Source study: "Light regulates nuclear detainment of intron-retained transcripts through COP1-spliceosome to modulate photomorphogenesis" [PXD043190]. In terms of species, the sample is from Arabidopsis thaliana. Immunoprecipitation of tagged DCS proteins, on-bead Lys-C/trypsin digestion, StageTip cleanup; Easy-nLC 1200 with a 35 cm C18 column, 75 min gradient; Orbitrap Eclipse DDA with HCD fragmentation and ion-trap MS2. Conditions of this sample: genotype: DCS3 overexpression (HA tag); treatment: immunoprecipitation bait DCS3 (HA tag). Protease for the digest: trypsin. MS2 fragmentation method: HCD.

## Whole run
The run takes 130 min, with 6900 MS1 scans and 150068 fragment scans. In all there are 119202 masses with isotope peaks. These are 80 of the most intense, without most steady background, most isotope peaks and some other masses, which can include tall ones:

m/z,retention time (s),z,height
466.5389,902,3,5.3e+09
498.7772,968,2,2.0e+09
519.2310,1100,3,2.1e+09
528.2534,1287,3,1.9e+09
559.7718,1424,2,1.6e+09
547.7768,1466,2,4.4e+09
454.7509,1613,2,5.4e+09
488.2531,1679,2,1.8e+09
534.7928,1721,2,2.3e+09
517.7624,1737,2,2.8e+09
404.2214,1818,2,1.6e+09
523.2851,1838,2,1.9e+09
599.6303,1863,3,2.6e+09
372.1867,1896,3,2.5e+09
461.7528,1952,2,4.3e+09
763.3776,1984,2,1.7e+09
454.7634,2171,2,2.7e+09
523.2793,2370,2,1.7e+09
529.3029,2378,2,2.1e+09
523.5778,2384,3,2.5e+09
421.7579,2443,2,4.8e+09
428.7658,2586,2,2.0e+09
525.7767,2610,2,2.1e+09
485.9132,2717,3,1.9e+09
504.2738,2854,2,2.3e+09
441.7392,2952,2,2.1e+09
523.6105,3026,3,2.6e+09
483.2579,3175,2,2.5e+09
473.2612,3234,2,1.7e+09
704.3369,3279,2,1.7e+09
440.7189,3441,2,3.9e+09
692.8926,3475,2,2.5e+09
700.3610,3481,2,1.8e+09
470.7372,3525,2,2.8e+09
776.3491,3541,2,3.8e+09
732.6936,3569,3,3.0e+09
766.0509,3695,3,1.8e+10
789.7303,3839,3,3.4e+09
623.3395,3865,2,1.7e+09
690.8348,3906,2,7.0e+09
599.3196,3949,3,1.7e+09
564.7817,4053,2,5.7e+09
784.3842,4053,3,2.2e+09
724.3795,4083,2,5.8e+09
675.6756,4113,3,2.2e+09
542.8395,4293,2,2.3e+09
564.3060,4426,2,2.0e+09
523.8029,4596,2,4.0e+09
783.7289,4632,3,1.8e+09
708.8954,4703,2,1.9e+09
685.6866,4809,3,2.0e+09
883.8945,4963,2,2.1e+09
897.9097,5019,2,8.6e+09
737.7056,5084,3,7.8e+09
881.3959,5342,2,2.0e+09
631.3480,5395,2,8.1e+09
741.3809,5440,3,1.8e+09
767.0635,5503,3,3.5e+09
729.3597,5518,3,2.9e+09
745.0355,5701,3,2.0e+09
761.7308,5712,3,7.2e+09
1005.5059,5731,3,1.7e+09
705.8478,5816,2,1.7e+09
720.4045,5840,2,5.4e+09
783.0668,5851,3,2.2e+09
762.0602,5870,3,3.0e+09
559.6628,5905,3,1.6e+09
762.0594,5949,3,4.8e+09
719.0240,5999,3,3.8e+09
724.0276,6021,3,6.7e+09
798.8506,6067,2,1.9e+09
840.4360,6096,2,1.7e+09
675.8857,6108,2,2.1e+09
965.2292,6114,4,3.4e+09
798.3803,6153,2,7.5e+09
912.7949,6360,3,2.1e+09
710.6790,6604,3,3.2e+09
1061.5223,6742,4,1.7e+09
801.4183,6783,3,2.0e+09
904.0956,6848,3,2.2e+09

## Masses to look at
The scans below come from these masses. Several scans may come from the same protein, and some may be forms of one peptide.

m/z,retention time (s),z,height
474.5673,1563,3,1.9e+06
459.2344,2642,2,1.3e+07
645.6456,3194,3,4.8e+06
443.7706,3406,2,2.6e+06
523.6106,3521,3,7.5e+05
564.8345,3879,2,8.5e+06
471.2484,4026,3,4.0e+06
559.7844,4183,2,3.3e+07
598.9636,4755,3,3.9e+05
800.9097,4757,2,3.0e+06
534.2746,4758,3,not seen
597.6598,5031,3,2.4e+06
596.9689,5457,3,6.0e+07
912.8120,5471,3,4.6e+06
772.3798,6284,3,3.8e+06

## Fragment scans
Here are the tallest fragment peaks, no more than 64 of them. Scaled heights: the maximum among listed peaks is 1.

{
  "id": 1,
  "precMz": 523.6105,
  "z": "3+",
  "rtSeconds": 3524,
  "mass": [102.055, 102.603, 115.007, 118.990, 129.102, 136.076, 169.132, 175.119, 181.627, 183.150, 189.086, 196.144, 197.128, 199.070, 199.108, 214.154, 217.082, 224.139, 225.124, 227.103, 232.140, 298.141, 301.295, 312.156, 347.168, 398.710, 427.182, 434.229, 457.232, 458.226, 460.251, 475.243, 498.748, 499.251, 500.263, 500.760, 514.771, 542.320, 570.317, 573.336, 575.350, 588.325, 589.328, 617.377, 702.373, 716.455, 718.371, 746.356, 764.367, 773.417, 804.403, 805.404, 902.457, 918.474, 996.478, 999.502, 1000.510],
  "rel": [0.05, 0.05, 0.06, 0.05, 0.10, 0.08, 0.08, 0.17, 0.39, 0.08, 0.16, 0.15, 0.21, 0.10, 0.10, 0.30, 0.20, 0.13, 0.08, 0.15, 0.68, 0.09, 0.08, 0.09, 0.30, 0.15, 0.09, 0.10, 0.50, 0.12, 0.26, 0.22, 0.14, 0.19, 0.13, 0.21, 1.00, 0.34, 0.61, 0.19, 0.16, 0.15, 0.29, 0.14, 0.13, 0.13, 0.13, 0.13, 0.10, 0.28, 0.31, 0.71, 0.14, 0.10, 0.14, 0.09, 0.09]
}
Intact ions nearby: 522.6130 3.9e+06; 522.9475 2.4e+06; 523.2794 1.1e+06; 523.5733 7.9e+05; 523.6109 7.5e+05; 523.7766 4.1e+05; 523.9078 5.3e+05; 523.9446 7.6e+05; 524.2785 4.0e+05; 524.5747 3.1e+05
Sequences that fit:
1) RYHLPEAELLN[+0.9840]GR - almost certain, 99%
From: Light-harvesting complex-like protein 3 isotype 2, chloroplastic (LIL3.2, Q6NKS4) (or a close relative)
Interpreted peaks:
102.055 → immonium E
136.076 → immonium Y
175.119 → y1
232.140 → y2
298.141 → PEA internal
347.168 → y3
398.710 → b6^2+
427.182 → PEAE internal
434.229 → b7^2+
457.232 → b3
460.251 → y4
498.748 → b8^2+
500.263 → y9^2+
542.320 → a4
570.317 → b4
573.336 → y5
702.373 → y6
773.417 → y7
902.457 → y8
996.478 → b8
999.502 → y9
1000.510 → y9 isotope

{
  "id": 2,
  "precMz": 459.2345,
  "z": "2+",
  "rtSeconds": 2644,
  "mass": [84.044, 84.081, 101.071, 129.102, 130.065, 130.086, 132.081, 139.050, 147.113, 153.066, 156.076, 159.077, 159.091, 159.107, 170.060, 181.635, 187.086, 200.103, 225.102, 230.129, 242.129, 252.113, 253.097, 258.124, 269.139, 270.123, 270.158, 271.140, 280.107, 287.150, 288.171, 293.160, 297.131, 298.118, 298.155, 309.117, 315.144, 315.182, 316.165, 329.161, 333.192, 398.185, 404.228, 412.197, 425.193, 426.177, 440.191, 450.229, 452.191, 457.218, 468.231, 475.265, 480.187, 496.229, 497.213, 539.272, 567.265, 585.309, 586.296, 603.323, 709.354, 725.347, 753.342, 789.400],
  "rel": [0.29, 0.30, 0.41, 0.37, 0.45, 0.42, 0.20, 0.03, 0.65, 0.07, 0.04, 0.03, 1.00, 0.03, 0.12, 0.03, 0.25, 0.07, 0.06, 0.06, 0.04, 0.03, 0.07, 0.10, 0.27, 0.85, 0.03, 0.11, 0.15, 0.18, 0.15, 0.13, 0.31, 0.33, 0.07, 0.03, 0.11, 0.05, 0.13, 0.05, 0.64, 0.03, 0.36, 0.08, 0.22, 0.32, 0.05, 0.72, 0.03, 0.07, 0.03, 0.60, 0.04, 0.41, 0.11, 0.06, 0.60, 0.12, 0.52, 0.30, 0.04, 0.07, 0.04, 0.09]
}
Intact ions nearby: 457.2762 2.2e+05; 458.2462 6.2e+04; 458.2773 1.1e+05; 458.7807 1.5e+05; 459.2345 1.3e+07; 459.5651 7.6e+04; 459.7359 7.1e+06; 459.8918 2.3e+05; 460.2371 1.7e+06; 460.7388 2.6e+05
Sequences that fit:
1) QWQAAWK - almost certain, 99%
From: Light-harvesting complex-like protein 3 isotype 2, chloroplastic (LIL3.2, Q6NKS4) (or a close relative)
Interpreted peaks:
84.044 → immonium Q-NH3
84.081 → immonium K-NH3
101.071 → a1
129.102 → y1-H2O
130.086 → y1-NH3
147.113 → y1
159.091 → immonium W
200.103 → QA internal
230.129 → AW-CO internal
258.124 → AW internal
271.140 → QAA internal
287.150 → a2
297.131 → b2-H2O
298.118 → b2-NH3
315.144 → b2
315.182 → y2-H2O
316.165 → y2-NH3
329.161 → AAW internal
333.192 → y2
404.228 → y3
425.193 → b3-H2O
426.177 → b3-NH3
450.229 → precursor-H2O^2+
457.218 → WQAA internal
475.265 → y4
496.229 → b4-H2O
497.213 → b4-NH3
567.265 → b5-H2O
586.296 → y5-NH3
603.323 → y5
753.342 → b6-H2O
789.400 → y6

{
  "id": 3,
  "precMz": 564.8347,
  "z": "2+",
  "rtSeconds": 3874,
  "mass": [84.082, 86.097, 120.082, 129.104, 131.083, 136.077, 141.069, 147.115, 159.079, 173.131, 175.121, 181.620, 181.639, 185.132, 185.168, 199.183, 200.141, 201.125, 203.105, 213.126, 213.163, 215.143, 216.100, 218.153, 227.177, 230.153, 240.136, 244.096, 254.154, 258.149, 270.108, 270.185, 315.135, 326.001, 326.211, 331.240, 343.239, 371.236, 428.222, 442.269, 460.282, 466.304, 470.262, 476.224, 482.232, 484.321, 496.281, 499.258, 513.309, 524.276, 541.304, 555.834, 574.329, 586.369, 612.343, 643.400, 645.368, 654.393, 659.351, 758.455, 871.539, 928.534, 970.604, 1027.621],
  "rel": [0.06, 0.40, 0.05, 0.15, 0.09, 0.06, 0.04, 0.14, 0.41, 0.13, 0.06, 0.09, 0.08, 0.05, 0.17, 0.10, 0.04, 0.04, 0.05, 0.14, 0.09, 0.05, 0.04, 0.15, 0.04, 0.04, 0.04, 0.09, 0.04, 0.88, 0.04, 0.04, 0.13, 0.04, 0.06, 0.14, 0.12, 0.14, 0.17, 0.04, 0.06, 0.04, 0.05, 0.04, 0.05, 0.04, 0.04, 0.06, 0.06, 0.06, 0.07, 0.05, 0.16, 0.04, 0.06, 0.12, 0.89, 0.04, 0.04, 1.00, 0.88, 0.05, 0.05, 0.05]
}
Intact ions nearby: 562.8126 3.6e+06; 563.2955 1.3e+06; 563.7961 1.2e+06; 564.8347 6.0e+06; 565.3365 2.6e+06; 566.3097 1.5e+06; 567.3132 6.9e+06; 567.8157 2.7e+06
Sequences that fit:
1) TGVLLANELAK - almost certain, 99%
From: Translation initiation factor eIF2B subunit alpha (At1g53900, A0A1P8AT59)
Interpreted peaks:
84.082 → immonium K-NH3
86.097 → immonium L/I
129.104 → y1-H2O
131.083 → a2
141.069 → b2-H2O
147.115 → y1
159.079 → b2
185.132 → LA internal
185.168 → VL-CO internal
199.183 → LL-CO internal
200.141 → y2-H2O
201.125 → y2-NH3
213.163 → VL internal
216.100 → NE-CO internal
218.153 → y2
227.177 → LL internal
230.153 → a3
240.136 → b3-H2O
244.096 → NE internal
258.149 → b3
270.185 → GVL internal
315.135 → ANE internal
331.240 → y3
343.239 → a4
371.236 → b4
428.222 → LANE internal
442.269 → y4-H2O
460.282 → y4
466.304 → b5-H2O
484.321 → b5
555.834 → precursor-H2O^2+
574.329 → y5
645.368 → y6
758.455 → y7
871.539 → y8
970.604 → y9
1027.621 → y10

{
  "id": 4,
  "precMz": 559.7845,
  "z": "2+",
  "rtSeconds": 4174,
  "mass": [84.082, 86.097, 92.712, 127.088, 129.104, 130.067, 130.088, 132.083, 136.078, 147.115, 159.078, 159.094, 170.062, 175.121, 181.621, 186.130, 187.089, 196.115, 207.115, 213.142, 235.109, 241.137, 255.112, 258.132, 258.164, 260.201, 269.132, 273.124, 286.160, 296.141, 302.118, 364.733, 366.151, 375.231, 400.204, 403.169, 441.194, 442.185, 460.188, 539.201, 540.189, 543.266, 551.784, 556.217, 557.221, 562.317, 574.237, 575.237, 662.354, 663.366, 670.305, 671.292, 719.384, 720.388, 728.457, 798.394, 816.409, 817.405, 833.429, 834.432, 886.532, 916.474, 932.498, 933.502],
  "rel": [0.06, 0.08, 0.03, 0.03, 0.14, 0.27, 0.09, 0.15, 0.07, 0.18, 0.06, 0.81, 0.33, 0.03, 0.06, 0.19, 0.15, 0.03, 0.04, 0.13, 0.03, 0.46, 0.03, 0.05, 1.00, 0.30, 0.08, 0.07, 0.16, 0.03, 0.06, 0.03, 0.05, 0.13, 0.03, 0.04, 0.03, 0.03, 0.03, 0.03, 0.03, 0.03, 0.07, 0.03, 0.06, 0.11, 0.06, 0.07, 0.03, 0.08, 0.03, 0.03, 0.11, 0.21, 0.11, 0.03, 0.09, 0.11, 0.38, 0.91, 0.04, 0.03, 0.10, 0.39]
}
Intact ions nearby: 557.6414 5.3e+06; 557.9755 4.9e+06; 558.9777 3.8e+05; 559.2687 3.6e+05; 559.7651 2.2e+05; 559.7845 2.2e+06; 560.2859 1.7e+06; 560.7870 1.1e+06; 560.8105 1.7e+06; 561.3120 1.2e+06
Sequences that fit:
1) WVNGTWDLK - almost certain, 99%
From: Light-harvesting complex-like protein 3 isotype 2, chloroplastic (LIL3.2, Q6NKS4)
Interpreted peaks:
84.082 → immonium K-NH3
86.097 → immonium L/I
129.104 → y1-H2O
130.088 → y1-NH3
147.115 → y1
159.094 → immonium W
255.112 → NGT-H2O internal
258.164 → a2
260.201 → y2
273.124 → NGT internal
286.160 → b2
375.231 → y3
400.204 → b3
403.169 → TWD internal
460.188 → GTWD internal
719.384 → y6
816.409 → y7-NH3
833.429 → y7
932.498 → y8

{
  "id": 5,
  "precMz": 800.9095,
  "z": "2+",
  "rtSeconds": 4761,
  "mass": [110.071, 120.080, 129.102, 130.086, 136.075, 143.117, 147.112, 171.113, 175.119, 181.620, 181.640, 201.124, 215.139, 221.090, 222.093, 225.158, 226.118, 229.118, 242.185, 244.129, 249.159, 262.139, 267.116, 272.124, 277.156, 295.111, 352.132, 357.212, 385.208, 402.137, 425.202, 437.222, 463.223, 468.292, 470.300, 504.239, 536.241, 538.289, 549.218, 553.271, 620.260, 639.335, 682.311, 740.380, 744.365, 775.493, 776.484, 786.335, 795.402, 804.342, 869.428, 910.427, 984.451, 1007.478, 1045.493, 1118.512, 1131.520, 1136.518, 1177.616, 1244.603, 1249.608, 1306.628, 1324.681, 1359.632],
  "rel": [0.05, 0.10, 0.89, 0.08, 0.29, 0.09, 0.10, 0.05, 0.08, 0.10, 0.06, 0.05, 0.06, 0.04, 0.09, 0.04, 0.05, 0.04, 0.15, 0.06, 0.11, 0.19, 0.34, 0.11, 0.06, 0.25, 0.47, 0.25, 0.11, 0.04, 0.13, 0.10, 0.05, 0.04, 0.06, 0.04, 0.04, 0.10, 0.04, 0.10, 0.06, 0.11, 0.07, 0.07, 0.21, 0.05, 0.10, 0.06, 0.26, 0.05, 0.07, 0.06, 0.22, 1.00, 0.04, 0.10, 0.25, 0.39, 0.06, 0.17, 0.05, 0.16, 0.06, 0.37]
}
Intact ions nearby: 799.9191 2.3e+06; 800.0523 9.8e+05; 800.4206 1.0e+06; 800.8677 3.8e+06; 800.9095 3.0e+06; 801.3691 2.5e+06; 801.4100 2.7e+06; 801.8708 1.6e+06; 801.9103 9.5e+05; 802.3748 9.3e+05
Sequences that fit:
1) LKDLFDETTLYDK - almost certain, 99%
From: Light-harvesting complex-like protein 3 isotype 2, chloroplastic (LIL3.2, Q6NKS4)
Interpreted peaks:
120.080 → immonium F
129.102 → y1-H2O
130.086 → y1-NH3
136.075 → immonium Y
147.112 → y1
225.158 → b2-NH3
242.185 → b2
244.129 → y2-H2O
262.139 → y2
357.212 → b3
425.202 → y3
470.300 → b4
538.289 → y4
639.335 → y5
740.380 → y6
744.365 → y12^2+
869.428 → y7
984.451 → y8
1131.520 → y9
1244.603 → y10
1359.632 → y11

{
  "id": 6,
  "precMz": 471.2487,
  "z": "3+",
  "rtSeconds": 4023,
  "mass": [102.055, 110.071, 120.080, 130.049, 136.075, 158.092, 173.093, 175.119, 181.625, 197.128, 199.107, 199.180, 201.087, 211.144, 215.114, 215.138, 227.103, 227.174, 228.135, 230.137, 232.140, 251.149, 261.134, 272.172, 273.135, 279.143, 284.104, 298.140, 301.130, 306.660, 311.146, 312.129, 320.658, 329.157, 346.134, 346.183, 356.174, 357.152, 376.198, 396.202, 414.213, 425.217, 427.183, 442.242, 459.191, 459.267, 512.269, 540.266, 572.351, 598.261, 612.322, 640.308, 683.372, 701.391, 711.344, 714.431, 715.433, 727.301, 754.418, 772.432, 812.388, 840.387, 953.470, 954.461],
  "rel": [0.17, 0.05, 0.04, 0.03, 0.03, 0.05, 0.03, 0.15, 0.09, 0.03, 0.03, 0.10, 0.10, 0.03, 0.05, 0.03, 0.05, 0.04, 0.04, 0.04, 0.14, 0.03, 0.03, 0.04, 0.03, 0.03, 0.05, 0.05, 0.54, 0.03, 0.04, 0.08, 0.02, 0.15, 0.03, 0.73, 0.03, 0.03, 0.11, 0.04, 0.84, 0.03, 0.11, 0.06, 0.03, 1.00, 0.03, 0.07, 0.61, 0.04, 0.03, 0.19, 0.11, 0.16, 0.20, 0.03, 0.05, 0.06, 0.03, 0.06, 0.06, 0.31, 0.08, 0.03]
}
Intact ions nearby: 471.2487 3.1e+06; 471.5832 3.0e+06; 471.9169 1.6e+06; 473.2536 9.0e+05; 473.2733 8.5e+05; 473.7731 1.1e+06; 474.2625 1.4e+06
Sequences that fit:
1) YHLPEAELLNGR - almost certain, 99%
From: Light-harvesting complex-like protein 3 isotype 2, chloroplastic (LIL3.2, Q6NKS4) (or a close relative)
Interpreted peaks:
102.055 → immonium E
110.071 → immonium H
136.075 → immonium Y
158.092 → y1-NH3
173.093 → EA-CO internal
175.119 → y1
199.107 → PE-CO internal
199.180 → LL-CO internal
201.087 → EA internal
211.144 → LP internal
215.114 → y2-NH3
227.103 → PE internal
227.174 → LL internal
228.135 → LN internal
230.137 → y4^2+
232.140 → y2
251.149 → HL internal
273.135 → a2
298.140 → PEA internal
301.130 → b2
320.658 → b5^2+
329.157 → y3-NH3
346.183 → y3
356.174 → b6^2+
396.202 → b3-H2O
414.213 → b3
427.183 → PEAE internal
442.242 → y4-NH3
459.267 → y4
540.266 → PEAEL internal
572.351 → y5
640.308 → b5
701.391 → y6
711.344 → b6
754.418 → y7-H2O
772.432 → y7
812.388 → a7
840.387 → b7
953.470 → b8

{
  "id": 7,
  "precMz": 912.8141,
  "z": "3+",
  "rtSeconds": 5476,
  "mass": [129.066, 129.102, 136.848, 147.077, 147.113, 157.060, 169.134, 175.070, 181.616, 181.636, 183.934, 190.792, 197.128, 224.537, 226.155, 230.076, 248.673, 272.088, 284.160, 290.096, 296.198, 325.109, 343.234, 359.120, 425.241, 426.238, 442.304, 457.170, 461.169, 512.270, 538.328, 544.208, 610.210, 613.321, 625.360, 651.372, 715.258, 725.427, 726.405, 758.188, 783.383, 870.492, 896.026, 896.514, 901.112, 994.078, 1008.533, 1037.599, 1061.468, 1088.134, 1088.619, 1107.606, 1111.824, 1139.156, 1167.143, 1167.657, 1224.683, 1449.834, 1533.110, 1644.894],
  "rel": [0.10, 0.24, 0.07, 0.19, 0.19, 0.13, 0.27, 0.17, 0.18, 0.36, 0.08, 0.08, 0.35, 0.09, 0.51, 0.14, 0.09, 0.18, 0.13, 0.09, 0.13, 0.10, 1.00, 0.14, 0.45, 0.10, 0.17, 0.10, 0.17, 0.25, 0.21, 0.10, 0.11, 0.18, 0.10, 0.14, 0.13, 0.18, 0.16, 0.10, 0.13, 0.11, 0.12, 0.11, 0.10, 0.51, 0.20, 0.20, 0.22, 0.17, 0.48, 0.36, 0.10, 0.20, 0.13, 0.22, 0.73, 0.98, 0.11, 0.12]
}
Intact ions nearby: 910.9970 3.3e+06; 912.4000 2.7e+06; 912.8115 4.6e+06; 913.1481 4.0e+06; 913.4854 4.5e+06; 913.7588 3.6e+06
Sequences that fit:
1) SSDNGTTSPVVEIPKPASVAVEEVPVK - almost certain, 99%
From: Light-harvesting complex-like protein 3 isotype 2, chloroplastic (LIL3.2, Q6NKS4)
Interpreted peaks:
129.102 → y1-H2O
147.077 → a2
147.113 → y1
157.060 → b2-H2O
169.134 → PV-CO internal
175.070 → b2
197.128 → PV internal
226.155 → PK internal
230.076 → DN internal
272.088 → b3-H2O
284.160 → SPV internal
290.096 → b3
296.198 → PVV internal
343.234 → y3
425.241 → PVVE internal
426.238 → PASVA internal
442.304 → y4
461.169 → b5
538.328 → PVVEI internal
544.208 → b6-H2O
725.427 → y14^2+
870.492 → y8
896.026 → y17^2+
994.078 → y19^2+
1037.599 → y20^2+
1088.134 → y21^2+
1167.143 → y23^2+
1224.683 → y12
1449.834 → y14

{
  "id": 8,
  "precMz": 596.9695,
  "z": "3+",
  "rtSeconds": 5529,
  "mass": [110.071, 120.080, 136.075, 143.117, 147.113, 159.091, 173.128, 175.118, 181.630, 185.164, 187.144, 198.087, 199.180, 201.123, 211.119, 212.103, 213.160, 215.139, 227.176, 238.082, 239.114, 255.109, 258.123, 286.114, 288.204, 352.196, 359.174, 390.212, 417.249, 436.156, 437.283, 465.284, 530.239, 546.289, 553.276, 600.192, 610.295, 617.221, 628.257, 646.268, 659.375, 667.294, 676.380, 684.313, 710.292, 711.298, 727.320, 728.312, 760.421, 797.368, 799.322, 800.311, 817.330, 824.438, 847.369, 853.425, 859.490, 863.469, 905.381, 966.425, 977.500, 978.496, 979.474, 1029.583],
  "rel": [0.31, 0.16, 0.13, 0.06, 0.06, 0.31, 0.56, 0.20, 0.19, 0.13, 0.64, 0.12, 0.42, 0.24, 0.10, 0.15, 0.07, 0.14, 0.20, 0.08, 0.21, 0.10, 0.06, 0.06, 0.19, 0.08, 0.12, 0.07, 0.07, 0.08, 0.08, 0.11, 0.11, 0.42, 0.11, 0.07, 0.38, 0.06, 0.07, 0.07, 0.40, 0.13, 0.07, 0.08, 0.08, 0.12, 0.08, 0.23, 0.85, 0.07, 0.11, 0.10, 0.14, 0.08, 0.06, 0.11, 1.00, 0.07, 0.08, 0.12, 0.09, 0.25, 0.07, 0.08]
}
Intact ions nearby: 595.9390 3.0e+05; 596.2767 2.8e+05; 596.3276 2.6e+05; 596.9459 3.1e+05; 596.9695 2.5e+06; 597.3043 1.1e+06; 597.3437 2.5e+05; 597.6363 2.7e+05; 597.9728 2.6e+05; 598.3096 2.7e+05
Sequences that fit:
1) SLDTDNNGIVTLEELR - almost certain, 99%
From: Calcium-dependent protein kinase 3 (CPK3, Q42479)
Interpreted peaks:
173.128 → a2
175.118 → y1
201.123 → b2
286.114 → NNG internal
288.204 → y2
417.249 → y3
546.289 → y4
628.257 → b6-H2O
646.268 → b6
659.375 → y5
760.421 → y6
799.322 → b8-H2O
800.311 → b8-NH3
817.330 → b8
859.490 → y7
1029.583 → y9

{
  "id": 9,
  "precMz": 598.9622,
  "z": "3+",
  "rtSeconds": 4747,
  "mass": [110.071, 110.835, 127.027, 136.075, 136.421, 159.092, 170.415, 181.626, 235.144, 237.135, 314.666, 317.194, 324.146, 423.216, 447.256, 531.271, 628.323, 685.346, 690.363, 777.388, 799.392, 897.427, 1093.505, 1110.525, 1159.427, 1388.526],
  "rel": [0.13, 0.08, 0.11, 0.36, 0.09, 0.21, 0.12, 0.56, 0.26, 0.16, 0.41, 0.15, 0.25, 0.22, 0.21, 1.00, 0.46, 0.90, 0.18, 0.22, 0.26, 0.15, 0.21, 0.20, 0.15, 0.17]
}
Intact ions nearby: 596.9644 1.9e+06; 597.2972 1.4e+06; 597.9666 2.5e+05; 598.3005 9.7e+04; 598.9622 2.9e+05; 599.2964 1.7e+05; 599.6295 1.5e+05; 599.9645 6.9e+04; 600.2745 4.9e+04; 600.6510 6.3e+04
Sequences that fit:
1) YVWHVPDVNGPPMQR - highly likely, 90%
From: APO protein 2, chloroplastic (APO2, Q8W4A5)
Interpreted peaks:
110.071 → immonium H
136.075 → immonium Y
159.092 → immonium W
235.144 → a2
237.135 → HV internal
314.666 → y5^2+
324.146 → WH internal
423.216 → VWH internal
531.271 → y4
628.323 → y5
685.346 → b5
799.392 → y7
897.427 → b7
1093.505 → b9-NH3

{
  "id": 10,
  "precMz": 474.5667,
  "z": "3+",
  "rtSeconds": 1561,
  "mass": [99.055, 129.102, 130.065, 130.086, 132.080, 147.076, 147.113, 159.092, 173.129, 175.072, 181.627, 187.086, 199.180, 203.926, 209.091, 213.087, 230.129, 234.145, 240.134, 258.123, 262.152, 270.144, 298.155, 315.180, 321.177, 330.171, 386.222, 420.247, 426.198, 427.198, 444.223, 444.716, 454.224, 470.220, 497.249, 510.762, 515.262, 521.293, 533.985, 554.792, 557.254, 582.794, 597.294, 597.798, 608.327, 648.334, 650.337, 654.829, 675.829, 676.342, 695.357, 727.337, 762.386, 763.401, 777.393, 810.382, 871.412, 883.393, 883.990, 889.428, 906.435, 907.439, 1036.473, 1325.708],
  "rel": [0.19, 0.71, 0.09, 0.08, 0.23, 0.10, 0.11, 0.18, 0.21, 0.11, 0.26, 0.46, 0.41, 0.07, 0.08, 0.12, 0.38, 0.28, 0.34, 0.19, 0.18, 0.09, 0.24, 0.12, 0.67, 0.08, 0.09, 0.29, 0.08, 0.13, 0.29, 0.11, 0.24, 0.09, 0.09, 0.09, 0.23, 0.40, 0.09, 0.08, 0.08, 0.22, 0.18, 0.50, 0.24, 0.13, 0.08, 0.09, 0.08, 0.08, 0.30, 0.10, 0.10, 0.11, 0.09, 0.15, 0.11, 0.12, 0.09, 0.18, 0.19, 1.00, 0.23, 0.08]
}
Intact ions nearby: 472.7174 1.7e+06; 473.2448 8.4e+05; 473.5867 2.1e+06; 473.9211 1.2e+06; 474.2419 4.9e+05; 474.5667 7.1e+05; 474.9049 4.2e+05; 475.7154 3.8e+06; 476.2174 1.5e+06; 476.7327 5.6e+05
Sequences that fit:
1) AWKEPDSSTVSSK - almost certain, 99%
From: Light-harvesting complex-like protein 3 isotype 2, chloroplastic (LIL3.2, Q6NKS4)
Interpreted peaks:
129.102 → y1-H2O
130.086 → y1-NH3
147.076 → SS-CO internal
147.113 → y1
159.092 → immonium W
175.072 → SS internal
213.087 → PD internal
230.129 → a2
234.145 → y2
258.123 → b2
315.180 → WK internal
321.177 → y3
386.222 → b3
420.247 → y4
444.223 → WKE internal
454.224 → y9^2+
497.249 → b4-H2O
515.262 → b4
521.293 → y5
582.794 → y11^2+
608.327 → y6
675.829 → y12^2+
695.357 → y7
727.337 → b6
810.382 → y8
883.393 → b8-H2O
889.428 → y9-H2O
907.439 → y9
1036.473 → y10

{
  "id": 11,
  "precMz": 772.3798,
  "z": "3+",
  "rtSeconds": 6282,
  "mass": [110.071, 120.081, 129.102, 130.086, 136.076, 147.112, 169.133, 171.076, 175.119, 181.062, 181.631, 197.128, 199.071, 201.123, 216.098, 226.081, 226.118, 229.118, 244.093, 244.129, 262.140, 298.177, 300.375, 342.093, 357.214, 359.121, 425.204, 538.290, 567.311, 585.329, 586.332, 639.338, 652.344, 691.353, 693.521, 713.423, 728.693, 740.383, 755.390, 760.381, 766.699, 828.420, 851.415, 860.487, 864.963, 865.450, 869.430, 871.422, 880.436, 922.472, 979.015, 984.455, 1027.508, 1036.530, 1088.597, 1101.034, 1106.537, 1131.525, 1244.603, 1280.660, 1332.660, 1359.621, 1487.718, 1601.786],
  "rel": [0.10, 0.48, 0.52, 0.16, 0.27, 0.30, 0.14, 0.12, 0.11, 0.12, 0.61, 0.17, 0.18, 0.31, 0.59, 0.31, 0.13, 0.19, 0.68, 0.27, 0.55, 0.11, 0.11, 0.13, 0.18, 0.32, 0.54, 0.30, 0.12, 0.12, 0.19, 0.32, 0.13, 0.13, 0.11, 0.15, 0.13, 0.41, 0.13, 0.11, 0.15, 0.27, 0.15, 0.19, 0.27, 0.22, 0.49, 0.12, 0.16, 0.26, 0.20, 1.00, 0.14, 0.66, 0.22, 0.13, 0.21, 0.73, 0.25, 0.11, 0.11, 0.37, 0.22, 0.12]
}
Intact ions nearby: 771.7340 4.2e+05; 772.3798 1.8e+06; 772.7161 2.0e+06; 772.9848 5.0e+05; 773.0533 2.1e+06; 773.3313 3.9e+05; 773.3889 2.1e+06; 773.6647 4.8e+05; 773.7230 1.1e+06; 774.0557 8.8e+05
Relative to scan 5, the neutral mass is about 714.31 Da heavier. Shared peaks include that scan's y4, y5, y6, y7, y8, y9, y10 and y11.
Sequences that fit:
1) NEDLDKLKDLFDETTLYDK - almost certain, 99%
From: Light-harvesting complex-like protein 3 isotype 2, chloroplastic (LIL3.2, Q6NKS4)
Interpreted peaks:
120.081 → immonium F
129.102 → y1-H2O
130.086 → y1-NH3
136.076 → immonium Y
147.112 → y1
201.123 → DL-CO internal
216.098 → a2
226.081 → b2-H2O
229.118 → DL internal
244.093 → b2
244.129 → y2-H2O
262.140 → y2
342.093 → b3-NH3
357.214 → LDK internal
359.121 → b3
425.204 → y3
538.290 → y4
639.338 → y5
691.353 → y17^3+
740.383 → y6
766.699 → precursor-NH3^3+
828.420 → b7
851.415 → y7-H2O
864.963 → y14^2+
869.430 → y7
880.436 → b15-H2O^2+
922.472 → y15^2+
979.015 → y16^2+
984.455 → y8
1027.508 → b17^2+
1036.530 → y17^2+
1101.034 → y18^2+
1131.525 → y9
1244.603 → y10
1359.621 → y11
1487.718 → y12

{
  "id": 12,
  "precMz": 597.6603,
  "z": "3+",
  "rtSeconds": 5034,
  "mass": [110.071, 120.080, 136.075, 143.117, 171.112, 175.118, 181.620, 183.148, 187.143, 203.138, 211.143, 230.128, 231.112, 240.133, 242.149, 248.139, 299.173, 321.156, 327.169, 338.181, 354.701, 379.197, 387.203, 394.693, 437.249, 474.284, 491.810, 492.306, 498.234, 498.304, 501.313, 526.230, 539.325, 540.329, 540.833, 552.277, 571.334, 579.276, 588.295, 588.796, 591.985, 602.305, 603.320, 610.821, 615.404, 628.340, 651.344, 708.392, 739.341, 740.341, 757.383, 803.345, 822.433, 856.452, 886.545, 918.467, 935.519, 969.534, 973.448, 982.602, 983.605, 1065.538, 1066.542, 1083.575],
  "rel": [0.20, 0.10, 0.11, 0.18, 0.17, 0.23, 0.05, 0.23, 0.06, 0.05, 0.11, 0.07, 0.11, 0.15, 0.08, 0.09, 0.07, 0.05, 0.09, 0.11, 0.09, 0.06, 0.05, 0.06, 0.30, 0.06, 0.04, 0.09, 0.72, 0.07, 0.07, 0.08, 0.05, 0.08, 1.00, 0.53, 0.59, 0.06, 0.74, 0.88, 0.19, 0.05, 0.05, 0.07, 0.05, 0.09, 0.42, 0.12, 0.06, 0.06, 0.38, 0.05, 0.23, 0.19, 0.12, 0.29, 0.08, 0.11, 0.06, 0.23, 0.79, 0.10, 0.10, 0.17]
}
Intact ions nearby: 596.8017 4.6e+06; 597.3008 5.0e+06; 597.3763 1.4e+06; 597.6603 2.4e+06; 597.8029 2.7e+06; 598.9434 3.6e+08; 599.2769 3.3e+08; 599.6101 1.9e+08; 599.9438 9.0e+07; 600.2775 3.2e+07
Sequences that fit:
1) DRLTAAEVLNHPWIR - almost certain, 99%
From: Calcium-dependent protein kinase 3 (CPK3, Q42479)
Interpreted peaks:
110.071 → immonium H
175.118 → y1
354.701 → y5^2+
379.197 → b7^2+
474.284 → y3
571.334 → y4
591.985 → precursor-NH3^3+
602.305 → b11-NH3^2+
610.821 → b11^2+
628.340 → b6
708.392 → y5
757.383 → b7
822.433 → y6
856.452 → b8
935.519 → y7
969.534 → b9
1066.542 → b10-NH3
1083.575 → b10

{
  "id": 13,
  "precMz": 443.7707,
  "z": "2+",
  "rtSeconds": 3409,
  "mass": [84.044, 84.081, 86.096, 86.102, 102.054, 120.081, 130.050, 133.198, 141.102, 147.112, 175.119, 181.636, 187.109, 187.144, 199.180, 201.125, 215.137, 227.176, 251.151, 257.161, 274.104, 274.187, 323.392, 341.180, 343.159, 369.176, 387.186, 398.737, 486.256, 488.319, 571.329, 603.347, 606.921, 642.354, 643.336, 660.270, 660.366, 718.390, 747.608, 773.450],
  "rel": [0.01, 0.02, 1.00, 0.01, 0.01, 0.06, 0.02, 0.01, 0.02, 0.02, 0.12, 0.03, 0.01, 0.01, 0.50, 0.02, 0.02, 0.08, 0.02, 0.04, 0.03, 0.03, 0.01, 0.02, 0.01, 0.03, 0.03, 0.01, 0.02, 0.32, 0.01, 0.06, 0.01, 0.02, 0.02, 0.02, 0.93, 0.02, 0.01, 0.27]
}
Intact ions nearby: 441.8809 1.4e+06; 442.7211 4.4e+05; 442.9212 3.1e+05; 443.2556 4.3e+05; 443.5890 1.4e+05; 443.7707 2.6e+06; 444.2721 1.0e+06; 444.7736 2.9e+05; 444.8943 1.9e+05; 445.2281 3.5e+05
Sequences that fit:
1) LLGDTLVR - almost certain, 99%
From: hypothetical protein (AXX17_At2g42290, A0A178W0N5)
Interpreted peaks:
86.096 → immonium L/I
175.119 → y1
187.144 → TL-CO internal
199.180 → a2
215.137 → TL internal
227.176 → b2
257.161 → y2-NH3
274.104 → GDT internal
274.187 → y2
387.186 → LGDT internal
488.319 → y4
603.347 → y5
642.354 → y6-H2O
643.336 → y6-NH3
660.366 → y6
773.450 → y7

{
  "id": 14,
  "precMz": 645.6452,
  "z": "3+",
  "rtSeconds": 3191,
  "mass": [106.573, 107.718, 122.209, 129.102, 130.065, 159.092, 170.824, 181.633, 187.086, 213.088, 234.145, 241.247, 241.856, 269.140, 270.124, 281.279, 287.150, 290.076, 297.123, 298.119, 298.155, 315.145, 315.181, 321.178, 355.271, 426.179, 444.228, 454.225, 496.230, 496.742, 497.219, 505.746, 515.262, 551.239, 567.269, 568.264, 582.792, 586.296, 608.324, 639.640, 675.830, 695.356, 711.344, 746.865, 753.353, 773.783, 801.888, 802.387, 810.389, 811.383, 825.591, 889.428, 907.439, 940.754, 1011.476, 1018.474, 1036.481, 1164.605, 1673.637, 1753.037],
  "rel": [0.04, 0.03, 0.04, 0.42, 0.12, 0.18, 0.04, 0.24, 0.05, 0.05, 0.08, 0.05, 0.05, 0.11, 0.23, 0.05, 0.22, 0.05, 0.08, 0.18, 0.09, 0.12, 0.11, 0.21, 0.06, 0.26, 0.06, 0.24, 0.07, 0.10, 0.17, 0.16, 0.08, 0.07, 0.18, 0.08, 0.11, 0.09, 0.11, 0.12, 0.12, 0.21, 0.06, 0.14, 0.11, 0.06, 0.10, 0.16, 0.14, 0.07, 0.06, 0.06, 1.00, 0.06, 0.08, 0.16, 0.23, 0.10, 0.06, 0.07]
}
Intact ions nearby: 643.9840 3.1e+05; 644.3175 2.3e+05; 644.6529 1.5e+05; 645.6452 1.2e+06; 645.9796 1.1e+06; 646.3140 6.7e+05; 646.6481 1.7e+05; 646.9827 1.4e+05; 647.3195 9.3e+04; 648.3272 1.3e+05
Relative to scan 10, this peptide measures about 513.24 Da heavier. Shared peaks include scan 10's y6, y7, y8, y9, y9^2+, y10, y11^2+ and y12^2+.
Sequences that fit:
1) QWQAAWKEPDSSTVSSK - almost certain, 99%
From: Light-harvesting complex-like protein 3 isotype 2, chloroplastic (LIL3.2, Q6NKS4)
Interpreted peaks:
129.102 → y1-H2O
159.092 → immonium W
213.088 → PD internal
234.145 → y2
287.150 → a2
298.119 → b2-NH3
315.145 → b2
315.181 → WK internal
321.178 → y3
426.179 → b3-NH3
454.225 → y9^2+
496.230 → b4-H2O
497.219 → b4-NH3
505.746 → b8-H2O^2+
515.262 → AWKE internal
567.269 → b5-H2O
582.792 → y11^2+
608.324 → y6
639.640 → precursor-H2O^3+
675.830 → y12^2+
695.356 → y7
711.344 → y13^2+
746.865 → y14^2+
753.353 → b6-H2O
801.888 → y15-H2O^2+
802.387 → y15-NH3^2+
810.389 → y8
889.428 → y9-H2O
907.439 → y9
1011.476 → b8-NH3
1018.474 → y10-H2O
1036.481 → y10

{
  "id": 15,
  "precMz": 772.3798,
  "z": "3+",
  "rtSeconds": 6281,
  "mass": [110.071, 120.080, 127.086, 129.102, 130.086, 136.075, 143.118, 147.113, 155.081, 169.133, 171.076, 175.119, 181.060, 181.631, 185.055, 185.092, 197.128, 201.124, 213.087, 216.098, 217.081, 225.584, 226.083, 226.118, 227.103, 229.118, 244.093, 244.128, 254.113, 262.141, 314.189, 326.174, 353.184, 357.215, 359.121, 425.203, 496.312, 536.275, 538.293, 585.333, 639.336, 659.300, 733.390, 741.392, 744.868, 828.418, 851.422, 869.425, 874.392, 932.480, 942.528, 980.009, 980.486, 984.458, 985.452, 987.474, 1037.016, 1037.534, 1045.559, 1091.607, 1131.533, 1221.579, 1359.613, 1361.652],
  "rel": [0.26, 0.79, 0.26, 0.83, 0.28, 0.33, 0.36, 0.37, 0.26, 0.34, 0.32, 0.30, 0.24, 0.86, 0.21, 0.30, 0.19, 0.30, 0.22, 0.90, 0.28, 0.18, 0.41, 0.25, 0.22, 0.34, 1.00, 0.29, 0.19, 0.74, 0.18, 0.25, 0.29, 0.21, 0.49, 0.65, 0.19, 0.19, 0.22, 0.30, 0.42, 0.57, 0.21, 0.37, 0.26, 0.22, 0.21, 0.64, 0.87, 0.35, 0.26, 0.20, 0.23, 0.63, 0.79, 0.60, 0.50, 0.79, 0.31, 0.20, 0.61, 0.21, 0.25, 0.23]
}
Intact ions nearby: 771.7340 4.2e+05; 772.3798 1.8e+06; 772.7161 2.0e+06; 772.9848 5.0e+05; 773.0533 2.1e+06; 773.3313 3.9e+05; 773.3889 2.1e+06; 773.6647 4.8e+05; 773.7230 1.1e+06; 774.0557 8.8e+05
Same precursor as scan 11 and at about the same time. Recurring here: scan 11's y2, y3, y4, y5, y7, y8, y9 and y11.
Sequences that fit:
1) NEDLDKLKDLFDETTLYDK - almost certain, 99%
From: Light-harvesting complex-like protein 3 isotype 2, chloroplastic (LIL3.2, Q6NKS4)
Interpreted peaks:
120.080 → immonium F
129.102 → y1-H2O
130.086 → y1-NH3
136.075 → immonium Y
147.113 → y1
216.098 → a2
226.083 → b2-H2O
244.093 → b2
244.128 → y2-H2O
262.141 → y2
357.215 → LDK internal
359.121 → b3
425.203 → y3
536.275 → b9^2+
538.293 → y4
639.336 → y5
828.418 → b7
851.422 → y7-H2O
869.425 → y7
984.458 → y8
1131.533 → y9
1359.613 → y11

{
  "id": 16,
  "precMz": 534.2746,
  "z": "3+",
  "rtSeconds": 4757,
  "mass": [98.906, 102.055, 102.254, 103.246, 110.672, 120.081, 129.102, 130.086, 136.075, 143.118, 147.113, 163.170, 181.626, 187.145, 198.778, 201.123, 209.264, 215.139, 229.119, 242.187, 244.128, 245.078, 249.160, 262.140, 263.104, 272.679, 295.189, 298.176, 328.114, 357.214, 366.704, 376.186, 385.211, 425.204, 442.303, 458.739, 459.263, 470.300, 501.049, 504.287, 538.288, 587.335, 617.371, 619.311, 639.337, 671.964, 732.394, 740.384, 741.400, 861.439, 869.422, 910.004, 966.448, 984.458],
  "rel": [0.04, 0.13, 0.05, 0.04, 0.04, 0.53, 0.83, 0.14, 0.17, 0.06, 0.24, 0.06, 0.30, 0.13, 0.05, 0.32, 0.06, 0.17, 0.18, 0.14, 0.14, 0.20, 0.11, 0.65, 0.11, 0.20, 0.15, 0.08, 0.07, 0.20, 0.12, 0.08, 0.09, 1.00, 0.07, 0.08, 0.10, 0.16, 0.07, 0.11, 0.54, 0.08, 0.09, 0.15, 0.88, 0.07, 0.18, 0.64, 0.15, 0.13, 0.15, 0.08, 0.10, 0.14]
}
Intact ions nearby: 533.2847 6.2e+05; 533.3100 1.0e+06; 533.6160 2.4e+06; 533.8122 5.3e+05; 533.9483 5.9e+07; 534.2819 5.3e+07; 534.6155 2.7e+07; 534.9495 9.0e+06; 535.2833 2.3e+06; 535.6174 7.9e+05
Same neutral mass as scan 5, in a different charge state and at about the same time. Recurring here: scan 5's y1, y2, y3, y4, y5, y6, y7 and y8.
Sequences that fit:
1) LKDLFDETTLYDK - almost certain, 99%
From: Light-harvesting complex-like protein 3 isotype 2, chloroplastic (LIL3.2, Q6NKS4)
Interpreted peaks:
102.055 → immonium E
120.081 → immonium F
129.102 → y1-H2O
130.086 → y1-NH3
136.075 → immonium Y
147.113 → y1
187.145 → TL-CO internal
201.123 → DL-CO internal
215.139 → TL internal
229.119 → DL internal
242.187 → b2
244.128 → y2-H2O
245.078 → DE internal
262.140 → y2
263.104 → FD internal
357.214 → b3
366.704 → b6^2+
376.186 → DLF internal
425.204 → y3
442.303 → a4
470.300 → b4
538.288 → y4
617.371 → b5
639.337 → y5
732.394 → b6
740.384 → y6
861.439 → b7
869.422 → y7
966.448 → y8-H2O
984.458 → y8

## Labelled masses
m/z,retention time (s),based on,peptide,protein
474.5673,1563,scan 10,AWKEPDSSTVSSK,LIL3.2
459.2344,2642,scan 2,QWQAAWK,LIL3.2 (or a close relative)
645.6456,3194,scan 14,QWQAAWKEPDSSTVSSK,LIL3.2
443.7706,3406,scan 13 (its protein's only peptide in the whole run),LLGDTLVR,hypothetical protein (A0A178W0N5) (rests on one peptide)
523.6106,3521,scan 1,RYHLPEAELLN[+0.9840]GR,LIL3.2 (or a close relative)
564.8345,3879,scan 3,TGVLLANELAK,Translation initiation factor eIF2B subunit alpha (A0A1P8AT59)
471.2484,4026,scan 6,YHLPEAELLNGR,LIL3.2 (or a close relative)
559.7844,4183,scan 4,WVNGTWDLK,LIL3.2
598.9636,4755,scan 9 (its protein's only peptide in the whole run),YVWHVPDVNGPPMQR,APO2 (rests on one peptide)
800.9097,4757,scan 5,LKDLFDETTLYDK,LIL3.2
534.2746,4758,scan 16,LKDLFDETTLYDK,LIL3.2
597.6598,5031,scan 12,DRLTAAEVLNHPWIR,CPK3
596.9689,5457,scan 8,SLDTDNNGIVTLEELR,CPK3
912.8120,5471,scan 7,SSDNGTTSPVVEIPKPASVAVEEVPVK,LIL3.2
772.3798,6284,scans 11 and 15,NEDLDKLKDLFDETTLYDK,LIL3.2

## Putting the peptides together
- Scans 1, 2, 4, 5, 6, 7, 10, 11, 14, 15 and 16: 9 peptides of Light-harvesting complex-like protein 3 isotype 2, chloroplastic (LIL3.2, Q6NKS4). These scans cover residues 44-70, 104-112, 164-176 and 222-257 of its 258 residues. 3 of the peptides could also come from a close relative.
- Scans 8 and 12: 2 peptides of Calcium-dependent protein kinase 3 (CPK3, Q42479). These scans cover residues 323-337 and 390-405 of its 529 residues.